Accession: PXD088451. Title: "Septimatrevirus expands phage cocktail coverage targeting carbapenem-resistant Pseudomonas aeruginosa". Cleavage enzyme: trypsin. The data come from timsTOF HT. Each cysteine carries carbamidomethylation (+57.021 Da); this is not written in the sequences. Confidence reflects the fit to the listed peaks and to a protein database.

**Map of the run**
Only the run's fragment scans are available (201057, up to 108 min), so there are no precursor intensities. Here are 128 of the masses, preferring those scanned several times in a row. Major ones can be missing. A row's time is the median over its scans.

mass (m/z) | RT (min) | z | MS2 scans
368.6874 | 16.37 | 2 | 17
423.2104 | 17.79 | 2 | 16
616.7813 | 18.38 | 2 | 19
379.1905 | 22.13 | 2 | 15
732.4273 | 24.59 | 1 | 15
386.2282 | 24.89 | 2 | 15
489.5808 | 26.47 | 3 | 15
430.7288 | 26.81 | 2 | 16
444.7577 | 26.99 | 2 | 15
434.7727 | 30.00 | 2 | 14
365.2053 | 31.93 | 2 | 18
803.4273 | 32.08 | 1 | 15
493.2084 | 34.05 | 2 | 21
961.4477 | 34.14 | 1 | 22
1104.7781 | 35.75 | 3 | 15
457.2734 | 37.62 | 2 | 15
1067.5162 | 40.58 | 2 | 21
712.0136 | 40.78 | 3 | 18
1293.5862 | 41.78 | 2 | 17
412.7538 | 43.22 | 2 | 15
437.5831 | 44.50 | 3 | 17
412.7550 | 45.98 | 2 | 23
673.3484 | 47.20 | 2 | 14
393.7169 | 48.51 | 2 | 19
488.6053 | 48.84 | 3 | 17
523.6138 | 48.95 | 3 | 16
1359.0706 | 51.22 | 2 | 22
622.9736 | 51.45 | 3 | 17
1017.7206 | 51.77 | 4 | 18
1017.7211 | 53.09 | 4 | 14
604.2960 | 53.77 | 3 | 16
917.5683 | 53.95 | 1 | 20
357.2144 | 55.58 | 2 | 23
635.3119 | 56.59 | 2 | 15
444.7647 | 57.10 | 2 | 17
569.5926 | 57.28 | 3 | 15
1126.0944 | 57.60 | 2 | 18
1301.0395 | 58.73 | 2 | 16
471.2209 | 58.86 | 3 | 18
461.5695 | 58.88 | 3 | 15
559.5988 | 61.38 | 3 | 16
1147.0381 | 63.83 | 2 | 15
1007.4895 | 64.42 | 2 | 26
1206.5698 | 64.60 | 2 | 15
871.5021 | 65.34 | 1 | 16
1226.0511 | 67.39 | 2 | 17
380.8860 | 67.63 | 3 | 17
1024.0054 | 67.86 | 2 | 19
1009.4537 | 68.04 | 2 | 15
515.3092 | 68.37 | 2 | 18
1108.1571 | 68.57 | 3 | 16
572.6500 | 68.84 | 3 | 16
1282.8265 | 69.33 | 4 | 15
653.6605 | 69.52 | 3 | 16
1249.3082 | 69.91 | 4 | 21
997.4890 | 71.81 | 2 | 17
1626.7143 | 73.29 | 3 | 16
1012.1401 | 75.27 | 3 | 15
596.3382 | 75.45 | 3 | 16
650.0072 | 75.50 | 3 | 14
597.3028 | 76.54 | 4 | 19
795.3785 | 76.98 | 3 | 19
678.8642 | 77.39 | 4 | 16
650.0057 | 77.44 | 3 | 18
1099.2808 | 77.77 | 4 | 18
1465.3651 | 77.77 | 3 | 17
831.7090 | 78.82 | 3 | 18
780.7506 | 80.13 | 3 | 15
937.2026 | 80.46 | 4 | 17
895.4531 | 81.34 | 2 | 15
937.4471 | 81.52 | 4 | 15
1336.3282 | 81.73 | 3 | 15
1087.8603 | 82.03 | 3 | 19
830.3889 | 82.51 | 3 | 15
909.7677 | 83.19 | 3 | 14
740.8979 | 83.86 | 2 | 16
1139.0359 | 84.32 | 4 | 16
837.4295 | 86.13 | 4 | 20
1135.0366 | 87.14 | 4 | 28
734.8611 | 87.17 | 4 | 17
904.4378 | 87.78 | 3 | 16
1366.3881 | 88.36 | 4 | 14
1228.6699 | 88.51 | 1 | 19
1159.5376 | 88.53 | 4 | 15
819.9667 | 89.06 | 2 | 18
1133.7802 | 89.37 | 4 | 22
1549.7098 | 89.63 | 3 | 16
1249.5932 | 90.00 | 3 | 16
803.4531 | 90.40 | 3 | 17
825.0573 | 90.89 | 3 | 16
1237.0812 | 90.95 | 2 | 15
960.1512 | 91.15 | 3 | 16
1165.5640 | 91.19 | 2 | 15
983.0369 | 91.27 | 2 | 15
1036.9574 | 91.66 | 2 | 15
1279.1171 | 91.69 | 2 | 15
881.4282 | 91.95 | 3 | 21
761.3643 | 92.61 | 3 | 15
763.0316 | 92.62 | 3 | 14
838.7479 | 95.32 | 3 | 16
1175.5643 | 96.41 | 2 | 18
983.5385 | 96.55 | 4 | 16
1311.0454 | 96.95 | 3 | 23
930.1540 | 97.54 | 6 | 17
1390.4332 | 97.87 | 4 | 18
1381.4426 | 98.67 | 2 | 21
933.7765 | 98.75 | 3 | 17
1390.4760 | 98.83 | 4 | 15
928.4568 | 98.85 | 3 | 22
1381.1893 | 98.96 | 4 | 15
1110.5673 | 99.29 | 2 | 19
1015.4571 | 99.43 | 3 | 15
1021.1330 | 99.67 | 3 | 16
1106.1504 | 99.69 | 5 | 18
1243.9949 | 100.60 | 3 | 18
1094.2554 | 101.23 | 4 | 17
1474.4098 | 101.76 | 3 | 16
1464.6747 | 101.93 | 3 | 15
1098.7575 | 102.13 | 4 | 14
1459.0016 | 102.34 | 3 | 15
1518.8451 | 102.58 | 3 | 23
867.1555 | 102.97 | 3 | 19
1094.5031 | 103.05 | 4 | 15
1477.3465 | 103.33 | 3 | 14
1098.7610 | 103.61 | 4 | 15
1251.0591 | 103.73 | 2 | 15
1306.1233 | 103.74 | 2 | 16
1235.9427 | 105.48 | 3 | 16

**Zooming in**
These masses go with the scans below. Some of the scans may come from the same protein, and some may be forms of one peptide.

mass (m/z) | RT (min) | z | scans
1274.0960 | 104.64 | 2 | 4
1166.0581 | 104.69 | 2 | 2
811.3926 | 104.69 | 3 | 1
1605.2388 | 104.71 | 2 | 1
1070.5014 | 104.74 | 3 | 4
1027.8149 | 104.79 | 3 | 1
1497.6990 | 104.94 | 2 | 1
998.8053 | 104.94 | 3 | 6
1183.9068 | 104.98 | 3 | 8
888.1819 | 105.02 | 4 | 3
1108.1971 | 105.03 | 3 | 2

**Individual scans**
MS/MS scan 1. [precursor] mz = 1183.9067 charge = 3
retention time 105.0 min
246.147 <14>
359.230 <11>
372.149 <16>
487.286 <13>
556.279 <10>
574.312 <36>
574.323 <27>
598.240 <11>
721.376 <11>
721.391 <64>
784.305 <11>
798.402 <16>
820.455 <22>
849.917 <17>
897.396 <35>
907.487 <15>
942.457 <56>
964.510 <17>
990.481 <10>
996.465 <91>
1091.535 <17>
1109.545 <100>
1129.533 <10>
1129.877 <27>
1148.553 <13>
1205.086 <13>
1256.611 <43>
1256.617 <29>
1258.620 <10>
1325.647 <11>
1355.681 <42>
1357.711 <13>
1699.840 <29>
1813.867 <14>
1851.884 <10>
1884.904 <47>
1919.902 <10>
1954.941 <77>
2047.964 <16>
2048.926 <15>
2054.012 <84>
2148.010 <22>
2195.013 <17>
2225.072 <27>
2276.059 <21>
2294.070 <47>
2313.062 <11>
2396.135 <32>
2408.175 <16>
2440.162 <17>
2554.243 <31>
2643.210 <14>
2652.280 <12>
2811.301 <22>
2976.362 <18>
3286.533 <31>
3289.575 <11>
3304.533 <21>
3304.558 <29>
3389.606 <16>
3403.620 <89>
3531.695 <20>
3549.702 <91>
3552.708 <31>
Sequence: NQEPEDALVLFVEDVNAAVDGSTDGGSVFSQLVQ [0.99]
From: Capsid and scaffold protein (A0A6M4B771, Pseudomonas phage Epa15)
Explained peaks: 246.147 (y2), 359.230 (y3), 372.149 (b3), 487.286 (y4), 574.323 (y5), 598.240 (b5), 721.391 (y6), 784.305 (b7), 820.455 (y7), 897.396 (b8), 907.487 (y8), 964.510 (y9), 996.465 (b9), 1091.535 (b10-H2O), 1109.545 (b10), 1256.617 (b11), 1355.681 (b12), 1851.884 (y19), 1954.941 (b18), 2047.964 (y21-H2O), 2048.926 (y21-NH3), 2054.012 (b19), 2195.013 (y22), 2276.059 (y23-H2O), 2294.070 (y23), 2313.062 (b22), 2396.135 (b23-H2O), 2554.243 (y25), 2643.210 (b26), 2811.301 (b28-H2O), 2976.362 (b29), 3286.533 (b32-H2O), 3289.575 (y32-H2O), 3304.558 (b32), 3403.620 (b33), 3549.702 (p)

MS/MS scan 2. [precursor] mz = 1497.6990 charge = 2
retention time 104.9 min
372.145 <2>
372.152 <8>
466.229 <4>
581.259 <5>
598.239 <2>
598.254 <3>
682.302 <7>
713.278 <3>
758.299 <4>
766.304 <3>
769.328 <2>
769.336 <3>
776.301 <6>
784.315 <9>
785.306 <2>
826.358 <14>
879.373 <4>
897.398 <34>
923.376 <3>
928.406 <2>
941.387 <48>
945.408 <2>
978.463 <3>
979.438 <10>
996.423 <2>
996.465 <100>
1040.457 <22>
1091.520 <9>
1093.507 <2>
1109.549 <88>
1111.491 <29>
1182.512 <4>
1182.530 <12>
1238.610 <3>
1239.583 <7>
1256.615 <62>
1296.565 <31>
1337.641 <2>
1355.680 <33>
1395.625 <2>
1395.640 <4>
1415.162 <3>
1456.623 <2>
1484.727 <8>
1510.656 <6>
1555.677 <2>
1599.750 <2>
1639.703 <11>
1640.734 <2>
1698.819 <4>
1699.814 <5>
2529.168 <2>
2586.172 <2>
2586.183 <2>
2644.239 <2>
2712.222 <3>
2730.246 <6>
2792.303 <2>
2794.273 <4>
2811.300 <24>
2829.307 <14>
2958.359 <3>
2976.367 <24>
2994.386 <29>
Relative to scan 1, the neutral mass is about 555.31 Da lighter. Recurring here: scan 1's b3, b5, b7, b8, b9, b10, b11 and b12. Shifted by that mass: that scan's y19 to 1296.565 (y14 here), y22 to 1639.703 (y17 here).
Sequence: NQEPEDALVLFVEDVNAAVDGSTDGGSVF [0.99]
From: Capsid and scaffold protein (A0A6M4B771, Pseudomonas phage Epa15)
Explained peaks: 372.152 (b3), 466.229 (y5), 581.259 (y6), 598.254 (b5), 682.302 (y7), 713.278 (b6), 766.304 (b7-H2O), 769.336 (y8), 784.315 (b7), 826.358 (y9), 879.373 (b8-H2O), 897.398 (b8), 923.376 (y10-H2O), 941.387 (y10), 978.463 (b9-H2O), 979.438 (b9-NH3), 996.465 (b9), 1040.457 (y11), 1109.549 (b10), 1111.491 (y12), 1182.530 (y13), 1238.610 (b11-H2O), 1239.583 (b11-NH3), 1256.615 (b11), 1296.565 (y14), 1355.680 (b12), 1395.640 (y15), 1484.727 (b13), 1510.656 (y16), 1599.750 (b14), 1639.703 (y17), 1698.819 (b15), 1699.814 (b15+i), 2529.168 (b24), 2586.183 (b25), 2712.222 (b27-H2O), 2730.246 (b27), 2811.300 (b28-H2O), 2829.307 (b28), 2994.386 (p)

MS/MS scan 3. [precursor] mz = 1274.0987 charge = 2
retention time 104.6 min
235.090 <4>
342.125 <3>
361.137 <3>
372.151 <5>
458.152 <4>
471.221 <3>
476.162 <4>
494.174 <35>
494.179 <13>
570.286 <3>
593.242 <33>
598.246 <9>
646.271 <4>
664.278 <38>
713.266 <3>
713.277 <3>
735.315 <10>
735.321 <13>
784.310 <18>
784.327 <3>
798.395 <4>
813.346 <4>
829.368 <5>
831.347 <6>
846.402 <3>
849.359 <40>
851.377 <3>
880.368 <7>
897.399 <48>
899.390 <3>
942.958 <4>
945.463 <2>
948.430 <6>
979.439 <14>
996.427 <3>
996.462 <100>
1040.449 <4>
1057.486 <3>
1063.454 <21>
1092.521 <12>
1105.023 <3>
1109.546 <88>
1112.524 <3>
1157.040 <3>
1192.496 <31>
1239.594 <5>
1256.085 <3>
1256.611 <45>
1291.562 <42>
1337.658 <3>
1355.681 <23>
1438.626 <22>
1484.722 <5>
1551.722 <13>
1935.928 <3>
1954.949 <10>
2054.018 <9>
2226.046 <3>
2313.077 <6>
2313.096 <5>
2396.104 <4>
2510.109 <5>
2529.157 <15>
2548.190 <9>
Relative to scan 2, the neutral mass is about 447.20 Da lighter. The peaks in common include that scan's b6, b7, b8, b9, b10, b11, b12 and b13. Moved by the same mass: scan 2's y10 to 494.174 (y5 here), y12 to 664.278 (y7 here), y13 to 735.315 (y8 here), y14 to 849.359 (y9 here), y15 to 948.430 (y10 here).
Sequence: NQEPEDALVLFVEDVNAAVDGSTD [0.99]
From: Capsid and scaffold protein (A0A6M4B771, Pseudomonas phage Epa15)
Explained peaks: 235.090 (y2), 361.137 (y4-H2O), 372.151 (b3), 476.162 (y5-H2O), 494.174 (y5), 593.242 (y6), 598.246 (b5), 646.271 (y7-H2O), 664.278 (y7), 713.277 (b6), 735.315 (y8), 784.310 (b7), 831.347 (y9-H2O), 849.359 (y9), 880.368 (b8-NH3), 897.399 (b8), 948.430 (y10), 979.439 (b9-NH3), 996.462 (b9), 1063.454 (y11), 1092.521 (b10-NH3), 1109.546 (b10), 1192.496 (y12), 1239.594 (b11-NH3), 1256.611 (b11), 1291.562 (y13), 1337.658 (b12-H2O), 1355.681 (b12), 1438.626 (y14), 1484.722 (b13), 1551.722 (y15), 1954.949 (b18), 2054.018 (b19), 2226.046 (b21), 2313.096 (b22), 2396.104 (b23-H2O)

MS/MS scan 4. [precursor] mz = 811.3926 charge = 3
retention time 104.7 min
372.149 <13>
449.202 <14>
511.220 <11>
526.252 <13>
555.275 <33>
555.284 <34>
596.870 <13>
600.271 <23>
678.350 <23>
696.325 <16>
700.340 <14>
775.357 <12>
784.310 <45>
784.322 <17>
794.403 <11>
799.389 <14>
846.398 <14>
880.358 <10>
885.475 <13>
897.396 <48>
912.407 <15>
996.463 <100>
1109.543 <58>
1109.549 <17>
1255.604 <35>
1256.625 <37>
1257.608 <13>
Compared with scan 3, the neutral mass is about 115.03 Da lighter. Recurring here: that scan's b3, b7, b8, b9, b10 and b11.
Sequence: NQEPEDALVLFVEDVNAAVDGST [0.90]
From: Capsid and scaffold protein (A0A6M4B771, Pseudomonas phage Epa15)
Explained peaks: 372.149 (b3), 526.252 (int. PEDAL), 784.310 (b7), 897.396 (b8), 996.463 (b9), 1109.549 (b10), 1256.625 (b11)

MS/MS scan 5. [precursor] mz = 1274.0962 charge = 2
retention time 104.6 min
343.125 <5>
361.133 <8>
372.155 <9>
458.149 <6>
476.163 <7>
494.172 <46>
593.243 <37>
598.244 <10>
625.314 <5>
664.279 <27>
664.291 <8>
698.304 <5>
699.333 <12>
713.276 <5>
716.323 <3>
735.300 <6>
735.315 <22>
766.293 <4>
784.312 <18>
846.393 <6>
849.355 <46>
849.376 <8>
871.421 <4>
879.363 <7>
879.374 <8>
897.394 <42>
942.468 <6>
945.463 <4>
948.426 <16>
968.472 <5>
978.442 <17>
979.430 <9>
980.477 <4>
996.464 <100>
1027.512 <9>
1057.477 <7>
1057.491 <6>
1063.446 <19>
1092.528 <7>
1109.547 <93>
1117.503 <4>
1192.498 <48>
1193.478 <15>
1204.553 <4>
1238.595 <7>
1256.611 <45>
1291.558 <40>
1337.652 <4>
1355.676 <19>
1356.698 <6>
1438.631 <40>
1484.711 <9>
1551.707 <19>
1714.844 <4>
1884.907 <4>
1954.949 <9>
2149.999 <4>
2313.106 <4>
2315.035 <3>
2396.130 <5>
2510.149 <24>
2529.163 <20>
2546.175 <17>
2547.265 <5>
Same precursor as scan 3 and at about the same time. Recurring here: scan 3's y8, y9, y10, y11, y12, y13, y14 and y15.
Sequence: NQEPEDALVLFVEDVNAAVDGSTD [0.99]
From: Capsid and scaffold protein (A0A6M4B771, Pseudomonas phage Epa15)
Explained peaks: 361.133 (y4-H2O), 372.155 (b3), 476.163 (y5-H2O), 494.172 (y5), 593.243 (y6), 598.244 (b5), 664.279 (y7), 713.276 (b6), 735.315 (y8), 766.293 (b7-H2O), 784.312 (b7), 849.355 (y9), 879.374 (b8-H2O), 897.394 (b8), 948.426 (y10), 968.472 (a9), 978.442 (b9-H2O), 979.430 (b9-NH3), 996.464 (b9), 1063.446 (y11), 1092.528 (b10-NH3), 1109.547 (b10), 1192.498 (y12), 1238.595 (b11-H2O), 1256.611 (b11), 1291.558 (y13), 1337.652 (b12-H2O), 1355.676 (b12), 1438.631 (y14), 1484.711 (b13), 1551.707 (y15), 1954.949 (b18), 2313.106 (b22), 2396.130 (b23-H2O)

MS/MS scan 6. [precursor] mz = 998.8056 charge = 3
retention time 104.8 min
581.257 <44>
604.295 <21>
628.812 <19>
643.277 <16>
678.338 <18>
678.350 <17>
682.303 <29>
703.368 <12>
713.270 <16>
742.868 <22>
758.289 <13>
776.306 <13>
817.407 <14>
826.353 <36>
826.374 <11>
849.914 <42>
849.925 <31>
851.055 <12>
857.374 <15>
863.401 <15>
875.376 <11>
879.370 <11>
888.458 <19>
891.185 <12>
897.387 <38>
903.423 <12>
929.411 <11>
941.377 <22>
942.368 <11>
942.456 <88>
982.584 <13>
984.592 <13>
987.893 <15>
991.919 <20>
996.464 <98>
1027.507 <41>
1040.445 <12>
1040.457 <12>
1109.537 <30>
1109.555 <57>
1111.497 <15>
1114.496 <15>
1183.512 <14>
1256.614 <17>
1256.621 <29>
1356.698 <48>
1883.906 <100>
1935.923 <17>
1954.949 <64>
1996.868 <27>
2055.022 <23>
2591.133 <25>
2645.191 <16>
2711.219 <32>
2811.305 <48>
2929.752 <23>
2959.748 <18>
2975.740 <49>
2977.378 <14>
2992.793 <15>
The same neutral mass as scan 2, at another charge and at about the same time. Recurring here: scan 2's b10, b11, y6, y7, y9, y10, y11 and y12.
Sequence: NQEPEDALVLFVEDVNAAVDGSTDGGSVF [0.90]
From: Capsid and scaffold protein (A0A6M4B771, Pseudomonas phage Epa15)
Explained peaks: 581.257 (y6), 682.303 (y7), 713.270 (b6), 826.353 (y9), 879.370 (b8-H2O), 897.387 (b8), 941.377 (y10), 996.464 (b9), 1040.457 (y11), 1109.555 (b10), 1111.497 (y12), 1256.614 (b11), 1883.906 (b17), 1954.949 (b18), 2811.305 (b28-H2O)

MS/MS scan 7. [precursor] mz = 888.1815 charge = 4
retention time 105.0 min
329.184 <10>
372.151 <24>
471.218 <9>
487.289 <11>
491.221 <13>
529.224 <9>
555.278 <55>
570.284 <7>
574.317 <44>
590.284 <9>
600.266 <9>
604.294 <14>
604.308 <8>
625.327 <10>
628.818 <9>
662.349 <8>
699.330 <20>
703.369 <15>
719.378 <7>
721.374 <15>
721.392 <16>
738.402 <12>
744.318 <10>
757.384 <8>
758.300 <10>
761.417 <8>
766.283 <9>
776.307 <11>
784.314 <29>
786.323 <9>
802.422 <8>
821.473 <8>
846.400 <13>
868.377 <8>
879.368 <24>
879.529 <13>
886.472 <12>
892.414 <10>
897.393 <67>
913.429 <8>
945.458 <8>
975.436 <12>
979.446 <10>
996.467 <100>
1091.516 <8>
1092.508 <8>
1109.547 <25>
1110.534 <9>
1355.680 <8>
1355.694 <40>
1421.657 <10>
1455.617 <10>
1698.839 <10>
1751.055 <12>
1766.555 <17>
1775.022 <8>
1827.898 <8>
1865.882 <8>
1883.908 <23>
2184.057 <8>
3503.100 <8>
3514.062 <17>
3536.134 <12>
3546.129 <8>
The same neutral mass as scan 1, in a different charge state and at about the same time. Shared peaks include that scan's b7, b8, b9, b10, b12, y4, y5 and y6.
Sequence: NQEPEDALVLFVEDVNAAVDGSTDGGSVFSQLVQ [0.90]
From: Capsid and scaffold protein (A0A6M4B771, Pseudomonas phage Epa15)
Explained peaks: 329.184 (int. SQL), 372.151 (b3), 487.289 (y4), 574.317 (y5), 703.369 (y6-H2O), 721.392 (y6), 784.314 (b7), 897.393 (b8), 979.446 (b9-NH3), 996.467 (b9), 1092.508 (b10-NH3), 1109.547 (b10), 1355.680 (b12), 1698.839 (b15), 1865.882 (b17-H2O), 1883.908 (b17)

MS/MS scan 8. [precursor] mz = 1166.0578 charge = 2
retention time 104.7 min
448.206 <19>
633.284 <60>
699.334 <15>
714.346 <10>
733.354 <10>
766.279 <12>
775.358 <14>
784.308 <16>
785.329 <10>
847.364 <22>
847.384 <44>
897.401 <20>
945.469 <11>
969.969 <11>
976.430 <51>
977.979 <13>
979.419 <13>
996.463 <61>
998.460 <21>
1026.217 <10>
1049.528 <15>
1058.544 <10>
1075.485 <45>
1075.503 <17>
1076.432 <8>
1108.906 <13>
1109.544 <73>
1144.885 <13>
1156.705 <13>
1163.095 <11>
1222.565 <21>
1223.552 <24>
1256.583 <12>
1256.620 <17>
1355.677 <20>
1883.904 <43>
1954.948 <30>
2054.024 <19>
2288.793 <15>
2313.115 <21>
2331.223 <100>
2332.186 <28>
Compared with scan 4, the neutral mass is about 101.05 Da lighter. Recurring here: scan 4's b7, b8, b9, b10 and b11.
Sequence: NQEPEDALVLFVEDVNAAVDGS [0.99]
From: Capsid and scaffold protein (A0A6M4B771, Pseudomonas phage Epa15)
Explained peaks: 448.206 (y5), 633.284 (y7), 714.346 (y8-H2O), 784.308 (b7), 847.384 (y9), 897.401 (b8), 976.430 (y10), 979.419 (b9-NH3), 996.463 (b9), 1075.485 (y11), 1109.544 (b10), 1222.565 (y12), 1256.620 (b11), 1355.677 (b12), 1883.904 (b17), 1954.948 (b18), 2054.024 (b19)

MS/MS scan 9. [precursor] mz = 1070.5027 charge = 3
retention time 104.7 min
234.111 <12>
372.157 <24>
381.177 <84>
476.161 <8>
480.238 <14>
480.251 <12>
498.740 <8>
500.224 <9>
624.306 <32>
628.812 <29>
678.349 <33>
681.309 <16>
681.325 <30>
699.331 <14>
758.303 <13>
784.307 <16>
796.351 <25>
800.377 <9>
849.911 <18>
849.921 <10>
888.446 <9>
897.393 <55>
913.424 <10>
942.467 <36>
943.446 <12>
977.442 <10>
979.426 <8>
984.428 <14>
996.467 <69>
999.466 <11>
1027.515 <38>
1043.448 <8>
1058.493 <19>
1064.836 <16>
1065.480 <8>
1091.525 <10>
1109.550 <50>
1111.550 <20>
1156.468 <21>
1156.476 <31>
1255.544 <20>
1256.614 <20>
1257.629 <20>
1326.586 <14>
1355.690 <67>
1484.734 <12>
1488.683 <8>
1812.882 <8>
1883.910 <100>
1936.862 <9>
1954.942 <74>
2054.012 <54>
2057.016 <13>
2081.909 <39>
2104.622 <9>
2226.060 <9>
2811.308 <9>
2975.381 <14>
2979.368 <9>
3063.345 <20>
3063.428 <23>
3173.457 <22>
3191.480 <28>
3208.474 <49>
Against scan 6, this peptide measures about 215.09 Da heavier. Shared peaks include scan 6's b8, b9, b10, b11, b17 and b18. Shifted by that mass: that scan's y6 to 796.351 (y8 here), y10 to 1156.476 (y12 here), y11 to 1255.544 (y13 here), y12 to 1326.586 (y14 here).
Sequence: NQEPEDALVLFVEDVNAAVDGSTDGGSVFSQ [0.99]
From: Capsid and scaffold protein (A0A6M4B771, Pseudomonas phage Epa15)
Explained peaks: 234.111 (y2), 372.157 (b3), 381.177 (y3), 480.251 (y4), 624.306 (y6), 681.325 (y7), 784.307 (b7), 796.351 (y8), 897.393 (b8), 979.426 (b9-NH3), 984.428 (y10), 996.467 (b9), 1064.836 (p-NH3³⁺), 1091.525 (b10-H2O), 1109.550 (b10), 1156.476 (y12), 1255.544 (y13), 1256.614 (b11), 1326.586 (y14), 1355.690 (b12), 1484.734 (b13), 1812.882 (b16), 1883.910 (b17), 1936.862 (y20-NH3), 1954.942 (b18), 2054.012 (b19), 2226.060 (b21), 2811.308 (b28-H2O), 3063.428 (b30)

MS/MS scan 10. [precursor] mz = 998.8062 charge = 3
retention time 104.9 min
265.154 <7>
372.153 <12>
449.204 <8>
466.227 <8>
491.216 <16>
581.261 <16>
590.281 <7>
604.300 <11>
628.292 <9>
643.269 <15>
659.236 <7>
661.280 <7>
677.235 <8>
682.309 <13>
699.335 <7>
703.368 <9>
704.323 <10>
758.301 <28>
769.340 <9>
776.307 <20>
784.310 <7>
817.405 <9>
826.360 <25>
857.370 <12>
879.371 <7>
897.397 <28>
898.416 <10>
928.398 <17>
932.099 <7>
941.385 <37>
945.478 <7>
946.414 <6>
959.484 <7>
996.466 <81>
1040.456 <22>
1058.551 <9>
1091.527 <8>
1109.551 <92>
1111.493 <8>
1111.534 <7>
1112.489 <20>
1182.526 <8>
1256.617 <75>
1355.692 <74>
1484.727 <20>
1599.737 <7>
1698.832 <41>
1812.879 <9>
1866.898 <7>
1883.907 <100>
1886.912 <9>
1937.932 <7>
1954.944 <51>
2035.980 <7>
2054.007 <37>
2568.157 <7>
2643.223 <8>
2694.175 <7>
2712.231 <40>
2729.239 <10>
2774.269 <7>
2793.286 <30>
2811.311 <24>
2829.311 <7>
Same precursor as scan 6 and at about the same time. The peaks in common include that scan's b17, b18, y6, y7, y9, y10, y11 and y12.
Sequence: NQEPEDALVLFVEDVNAAVDGSTDGGSVF [0.99]
From: Capsid and scaffold protein (A0A6M4B771, Pseudomonas phage Epa15)
Explained peaks: 265.154 (y2), 372.153 (b3), 466.227 (y5), 491.216 (int. FVED), 581.261 (y6), 682.309 (y7), 769.340 (y8), 784.310 (b7), 826.360 (y9), 897.397 (b8), 941.385 (y10), 996.466 (b9), 1040.456 (y11), 1091.527 (b10-H2O), 1109.551 (b10), 1111.493 (y12), 1182.526 (y13), 1256.617 (b11), 1355.692 (b12), 1484.727 (b13), 1599.737 (b14), 1698.832 (b15), 1812.879 (b16), 1866.898 (b17-NH3), 1883.907 (b17), 1937.932 (b18-NH3), 1954.944 (b18), 2035.980 (b19-H2O), 2054.007 (b19), 2568.157 (b25-H2O), 2643.223 (b26), 2712.231 (b27-H2O), 2811.311 (b28-H2O), 2829.311 (b28)

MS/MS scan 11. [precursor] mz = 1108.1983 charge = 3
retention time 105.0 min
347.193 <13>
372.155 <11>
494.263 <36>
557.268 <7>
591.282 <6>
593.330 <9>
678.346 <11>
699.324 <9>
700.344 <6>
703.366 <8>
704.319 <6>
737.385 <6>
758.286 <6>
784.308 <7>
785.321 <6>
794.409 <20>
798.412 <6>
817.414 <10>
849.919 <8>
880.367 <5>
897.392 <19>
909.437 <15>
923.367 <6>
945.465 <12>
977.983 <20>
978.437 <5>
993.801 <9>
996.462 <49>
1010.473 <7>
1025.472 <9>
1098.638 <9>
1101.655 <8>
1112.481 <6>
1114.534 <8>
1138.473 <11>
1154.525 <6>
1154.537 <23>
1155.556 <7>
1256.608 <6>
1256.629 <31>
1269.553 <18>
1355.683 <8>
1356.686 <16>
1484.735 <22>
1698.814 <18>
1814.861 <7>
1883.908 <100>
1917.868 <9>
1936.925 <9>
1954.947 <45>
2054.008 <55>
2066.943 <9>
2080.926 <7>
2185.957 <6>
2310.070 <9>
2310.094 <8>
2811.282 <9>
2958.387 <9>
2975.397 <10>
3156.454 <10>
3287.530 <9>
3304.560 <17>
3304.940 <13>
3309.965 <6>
Against scan 9, this peptide measures about 113.09 Da heavier. Shared peaks include that scan's b8, b9, b11, b12, b13, b17, b18 and b19. Shifted by that mass: that scan's y2 to 347.193 (y3 here), y3 to 494.263 (y4 here), y4 to 593.330 (y5 here), y6 to 737.385 (y7 here), y7 to 794.409 (y8 here).
Sequence: NQEPEDALVLFVEDVNAAVDGSTDGGSVFSQL [0.99]
From: Capsid and scaffold protein (A0A6M4B771, Pseudomonas phage Epa15)
Explained peaks: 347.193 (y3), 372.155 (b3), 494.263 (y4), 593.330 (y5), 737.385 (y7), 784.308 (b7), 794.409 (y8), 880.367 (b8-NH3), 897.392 (b8), 909.437 (y9), 978.437 (b9-H2O), 996.462 (b9), 1010.473 (y10), 1154.537 (y12), 1256.608 (b11), 1269.553 (y13), 1355.683 (b12), 1484.735 (b13), 1698.814 (b15), 1883.908 (b17), 1936.925 (b18-H2O), 1954.947 (b18), 2054.008 (b19), 2066.943 (y21), 2310.070 (y23-NH3), 2811.282 (b28-H2O), 2958.387 (b29-H2O)

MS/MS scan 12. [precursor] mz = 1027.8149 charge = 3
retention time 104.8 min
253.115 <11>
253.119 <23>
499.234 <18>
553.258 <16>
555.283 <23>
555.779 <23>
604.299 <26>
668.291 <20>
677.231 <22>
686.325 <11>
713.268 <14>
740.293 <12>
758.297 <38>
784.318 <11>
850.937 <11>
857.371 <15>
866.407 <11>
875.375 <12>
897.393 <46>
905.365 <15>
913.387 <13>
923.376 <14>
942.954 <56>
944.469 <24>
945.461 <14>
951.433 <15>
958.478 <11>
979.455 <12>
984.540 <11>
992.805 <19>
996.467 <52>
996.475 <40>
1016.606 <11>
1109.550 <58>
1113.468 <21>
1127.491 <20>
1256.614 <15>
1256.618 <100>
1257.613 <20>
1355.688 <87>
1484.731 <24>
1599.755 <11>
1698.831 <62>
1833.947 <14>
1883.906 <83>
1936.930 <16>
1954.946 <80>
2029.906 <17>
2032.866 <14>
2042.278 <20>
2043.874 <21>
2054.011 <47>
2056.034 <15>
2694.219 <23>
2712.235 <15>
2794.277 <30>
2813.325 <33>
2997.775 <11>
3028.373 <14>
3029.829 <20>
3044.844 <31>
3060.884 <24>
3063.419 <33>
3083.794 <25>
Relative to scan 10, the neutral mass is about 87.03 Da heavier. The peaks in common include scan 10's b11, b12, b13, b14, b15, b17, b18 and b19. Shifted by that mass: that scan's y5 to 553.258 (y6 here), y6 to 668.291 (y7 here), y9 to 913.387 (y10 here), y11 to 1127.491 (y12 here).
Sequence: NQEPEDALVLFVEDVNAAVDGSTDGGSVFS [0.99]
From: Capsid and scaffold protein (A0A6M4B771, Pseudomonas phage Epa15)
Explained peaks: 253.119 (y2), 553.258 (y6), 668.291 (y7), 713.268 (b6), 784.318 (b7), 897.393 (b8), 913.387 (y10), 996.467 (b9), 1109.550 (b10), 1127.491 (y12), 1256.618 (b11), 1257.613 (b11+i), 1355.688 (b12), 1484.731 (b13), 1599.755 (b14), 1698.831 (b15), 1883.906 (b17), 1936.930 (b18-H2O), 1954.946 (b18), 2054.011 (b19), 2712.235 (b27-H2O)

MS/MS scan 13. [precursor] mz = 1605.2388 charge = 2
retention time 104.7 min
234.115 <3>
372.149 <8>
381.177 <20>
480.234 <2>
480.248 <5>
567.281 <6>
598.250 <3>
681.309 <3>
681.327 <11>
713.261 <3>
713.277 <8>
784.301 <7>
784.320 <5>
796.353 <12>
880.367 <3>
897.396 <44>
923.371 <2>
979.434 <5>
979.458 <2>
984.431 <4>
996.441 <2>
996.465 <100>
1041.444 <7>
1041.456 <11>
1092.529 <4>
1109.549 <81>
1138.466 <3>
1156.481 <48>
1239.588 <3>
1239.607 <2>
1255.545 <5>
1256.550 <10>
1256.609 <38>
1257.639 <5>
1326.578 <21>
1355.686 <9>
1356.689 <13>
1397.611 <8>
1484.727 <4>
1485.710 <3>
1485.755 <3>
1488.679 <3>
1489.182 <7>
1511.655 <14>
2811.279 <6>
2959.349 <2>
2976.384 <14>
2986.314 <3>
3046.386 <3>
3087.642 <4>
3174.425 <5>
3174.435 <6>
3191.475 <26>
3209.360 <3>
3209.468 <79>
The same neutral mass as scan 9, at another charge and at about the same time. Shared peaks include scan 9's y3, y4, y7, y8, y10, y12, y13 and y14.
Sequence: NQEPEDALVLFVEDVNAAVDGSTDGGSVFSQ [0.98]
From: Capsid and scaffold protein (A0A6M4B771, Pseudomonas phage Epa15)
Explained peaks: 372.149 (b3), 381.177 (y3), 480.248 (y4), 567.281 (y5), 598.250 (b5), 681.327 (y7), 713.277 (b6), 784.320 (b7), 796.353 (y8), 880.367 (b8-NH3), 897.396 (b8), 979.434 (b9-NH3), 984.431 (y10), 996.465 (b9), 1041.444 (y11), 1092.529 (b10-NH3), 1109.549 (b10), 1138.466 (y12-H2O), 1156.481 (y12), 1239.588 (b11-NH3), 1255.545 (y13), 1256.609 (b11), 1326.578 (y14), 1355.686 (b12), 1356.689 (b12+i), 1397.611 (y15), 1484.727 (b13), 1511.655 (y16), 2811.279 (b28-H2O), 2959.349 (b29-NH3), 2976.384 (b29), 3046.386 (b30-NH3), 3209.468 (p)

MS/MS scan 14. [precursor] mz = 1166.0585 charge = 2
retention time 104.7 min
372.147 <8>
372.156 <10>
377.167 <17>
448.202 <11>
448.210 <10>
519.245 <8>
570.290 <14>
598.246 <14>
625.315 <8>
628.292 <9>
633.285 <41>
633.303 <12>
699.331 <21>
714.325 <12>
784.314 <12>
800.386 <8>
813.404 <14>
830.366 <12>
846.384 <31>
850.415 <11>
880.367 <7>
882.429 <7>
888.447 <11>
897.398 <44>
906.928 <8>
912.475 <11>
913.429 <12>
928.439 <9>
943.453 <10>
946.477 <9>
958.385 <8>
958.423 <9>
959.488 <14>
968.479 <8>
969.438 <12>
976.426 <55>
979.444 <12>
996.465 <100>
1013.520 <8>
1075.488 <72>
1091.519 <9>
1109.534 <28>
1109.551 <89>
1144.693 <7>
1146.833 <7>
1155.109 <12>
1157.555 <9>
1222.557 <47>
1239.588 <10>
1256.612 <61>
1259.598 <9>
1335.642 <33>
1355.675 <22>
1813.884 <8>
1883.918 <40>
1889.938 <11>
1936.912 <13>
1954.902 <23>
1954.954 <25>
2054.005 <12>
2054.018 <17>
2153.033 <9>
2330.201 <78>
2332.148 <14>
The same precursor as scan 8 and at about the same time. Recurring here: scan 8's b17, b18, b19, y5, y7, y10, y11 and y12.
Sequence: NQEPEDALVLFVEDVNAAVDGS [0.99]
From: Capsid and scaffold protein (A0A6M4B771, Pseudomonas phage Epa15)
Explained peaks: 372.147 (b3), 377.167 (y4), 448.202 (y5), 519.245 (y6), 598.246 (b5), 633.285 (y7), 784.314 (b7), 830.366 (y9-NH3), 880.367 (b8-NH3), 897.398 (b8), 958.423 (y10-H2O), 976.426 (y10), 979.444 (b9-NH3), 996.465 (b9), 1075.488 (y11), 1091.519 (b10-H2O), 1109.551 (b10), 1157.555 (p-NH3²⁺), 1222.557 (y12), 1239.588 (b11-NH3), 1256.612 (b11), 1335.642 (y13), 1355.675 (b12), 1883.918 (b17), 1936.912 (b18-H2O), 1954.954 (b18), 2054.005 (b19)

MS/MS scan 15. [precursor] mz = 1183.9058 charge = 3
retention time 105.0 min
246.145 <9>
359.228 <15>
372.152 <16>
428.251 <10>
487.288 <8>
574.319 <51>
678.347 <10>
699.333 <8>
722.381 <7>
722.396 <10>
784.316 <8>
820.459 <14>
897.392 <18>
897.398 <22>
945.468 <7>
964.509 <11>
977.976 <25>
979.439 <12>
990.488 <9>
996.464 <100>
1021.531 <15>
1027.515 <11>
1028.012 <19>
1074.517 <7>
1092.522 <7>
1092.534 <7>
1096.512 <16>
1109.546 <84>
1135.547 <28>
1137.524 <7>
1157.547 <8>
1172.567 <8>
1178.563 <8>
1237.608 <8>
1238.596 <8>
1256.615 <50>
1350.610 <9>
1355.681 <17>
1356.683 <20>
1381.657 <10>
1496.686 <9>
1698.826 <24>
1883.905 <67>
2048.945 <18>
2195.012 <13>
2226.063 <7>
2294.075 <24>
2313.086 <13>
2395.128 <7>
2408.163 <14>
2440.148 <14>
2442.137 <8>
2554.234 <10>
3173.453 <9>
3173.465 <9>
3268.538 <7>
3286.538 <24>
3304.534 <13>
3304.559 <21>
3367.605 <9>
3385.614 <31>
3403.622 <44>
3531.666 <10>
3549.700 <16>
The same neutral mass as scan 7, at another charge and at about the same time. Shared peaks include scan 7's b8, b9, b10, b12, b15, b17, y4 and y5.
Sequence: NQEPEDALVLFVEDVNAAVDGSTDGGSVFSQLVQ [0.99]
From: Capsid and scaffold protein (A0A6M4B771, Pseudomonas phage Epa15)
Explained peaks: 246.145 (y2), 359.228 (y3), 372.152 (b3), 428.251 (int. SQLV), 487.288 (y4), 574.319 (y5), 784.316 (b7), 820.459 (y7), 897.392 (b8), 964.509 (y9), 979.439 (b9-NH3), 996.464 (b9), 1021.531 (y10), 1092.522 (b10-NH3), 1109.546 (b10), 1237.608 (y12), 1238.596 (b11-H2O), 1256.615 (b11), 1355.681 (b12), 1356.683 (b12+i), 1381.657 (y14), 1496.686 (y15), 1698.826 (b15), 1883.905 (b17), 2048.945 (y21-NH3), 2195.012 (y22), 2226.063 (b21), 2294.075 (y23), 2313.086 (b22), 2554.234 (y25), 3173.453 (b31-H2O), 3286.538 (b32-H2O), 3304.559 (b32), 3385.614 (b33-H2O), 3403.622 (b33), 3549.700 (p)

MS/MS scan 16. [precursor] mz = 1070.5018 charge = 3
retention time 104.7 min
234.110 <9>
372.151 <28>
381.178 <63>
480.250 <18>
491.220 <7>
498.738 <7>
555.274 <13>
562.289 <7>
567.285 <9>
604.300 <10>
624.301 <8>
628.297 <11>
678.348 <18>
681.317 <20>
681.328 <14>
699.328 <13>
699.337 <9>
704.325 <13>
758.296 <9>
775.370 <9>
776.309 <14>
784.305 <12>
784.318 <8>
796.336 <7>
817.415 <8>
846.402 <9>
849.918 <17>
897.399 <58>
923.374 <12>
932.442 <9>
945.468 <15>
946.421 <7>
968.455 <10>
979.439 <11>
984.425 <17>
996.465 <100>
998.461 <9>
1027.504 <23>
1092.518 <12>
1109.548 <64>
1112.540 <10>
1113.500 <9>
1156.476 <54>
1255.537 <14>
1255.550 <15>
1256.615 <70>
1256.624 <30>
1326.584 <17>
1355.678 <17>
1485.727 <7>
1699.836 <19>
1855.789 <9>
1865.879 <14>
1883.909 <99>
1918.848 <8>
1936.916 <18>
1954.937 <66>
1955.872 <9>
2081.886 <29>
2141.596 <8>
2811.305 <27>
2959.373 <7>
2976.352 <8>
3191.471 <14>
The same precursor as scan 9 and at about the same time. Shared peaks include that scan's y4, y6, y7, y8, y10, y12, y13 and y14.
Sequence: NQEPEDALVLFVEDVNAAVDGSTDGGSVFSQ [0.99]
From: Capsid and scaffold protein (A0A6M4B771, Pseudomonas phage Epa15)
Explained peaks: 234.110 (y2), 372.151 (b3), 381.178 (y3), 480.250 (y4), 567.285 (y5), 624.301 (y6), 681.317 (y7), 784.305 (b7), 796.336 (y8), 897.399 (b8), 979.439 (b9-NH3), 984.425 (y10), 996.465 (b9), 1092.518 (b10-NH3), 1109.548 (b10), 1156.476 (y12), 1255.550 (y13), 1256.615 (b11), 1326.584 (y14), 1355.678 (b12), 1865.879 (b17-H2O), 1883.909 (b17), 1936.916 (b18-H2O), 1954.937 (b18), 2811.305 (b28-H2O), 2959.373 (b29-NH3), 2976.352 (b29)

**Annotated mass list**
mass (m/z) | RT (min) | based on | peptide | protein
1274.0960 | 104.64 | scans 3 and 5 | NQEPEDALVLFVEDVNAAVDGSTD | Capsid and scaffold protein (A0A6M4B771)
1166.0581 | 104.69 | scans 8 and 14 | NQEPEDALVLFVEDVNAAVDGS | Capsid and scaffold protein (A0A6M4B771)
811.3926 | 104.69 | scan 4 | NQEPEDALVLFVEDVNAAVDGST | Capsid and scaffold protein (A0A6M4B771)
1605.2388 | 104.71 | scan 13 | NQEPEDALVLFVEDVNAAVDGSTDGGSVFSQ | Capsid and scaffold protein (A0A6M4B771)
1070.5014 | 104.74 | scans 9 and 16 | NQEPEDALVLFVEDVNAAVDGSTDGGSVFSQ | Capsid and scaffold protein (A0A6M4B771)
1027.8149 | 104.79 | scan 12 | NQEPEDALVLFVEDVNAAVDGSTDGGSVFS | Capsid and scaffold protein (A0A6M4B771)
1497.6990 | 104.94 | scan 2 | NQEPEDALVLFVEDVNAAVDGSTDGGSVF | Capsid and scaffold protein (A0A6M4B771)
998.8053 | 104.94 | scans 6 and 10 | NQEPEDALVLFVEDVNAAVDGSTDGGSVF | Capsid and scaffold protein (A0A6M4B771)
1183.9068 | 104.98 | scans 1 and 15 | NQEPEDALVLFVEDVNAAVDGSTDGGSVFSQLVQ | Capsid and scaffold protein (A0A6M4B771)
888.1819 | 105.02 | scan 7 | NQEPEDALVLFVEDVNAAVDGSTDGGSVFSQLVQ | Capsid and scaffold protein (A0A6M4B771)
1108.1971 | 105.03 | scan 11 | NQEPEDALVLFVEDVNAAVDGSTDGGSVFSQL | Capsid and scaffold protein (A0A6M4B771)

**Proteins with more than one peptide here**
- Scans 1, 2, 3, 4, 5, 6, 7, 8, 9, 10, 11, 12, 13, 14, 15 and 16: 8 peptides of Capsid and scaffold protein (A0A6M4B771, Pseudomonas phage Epa15). These scans cover residues 309-342 of its 382 residues.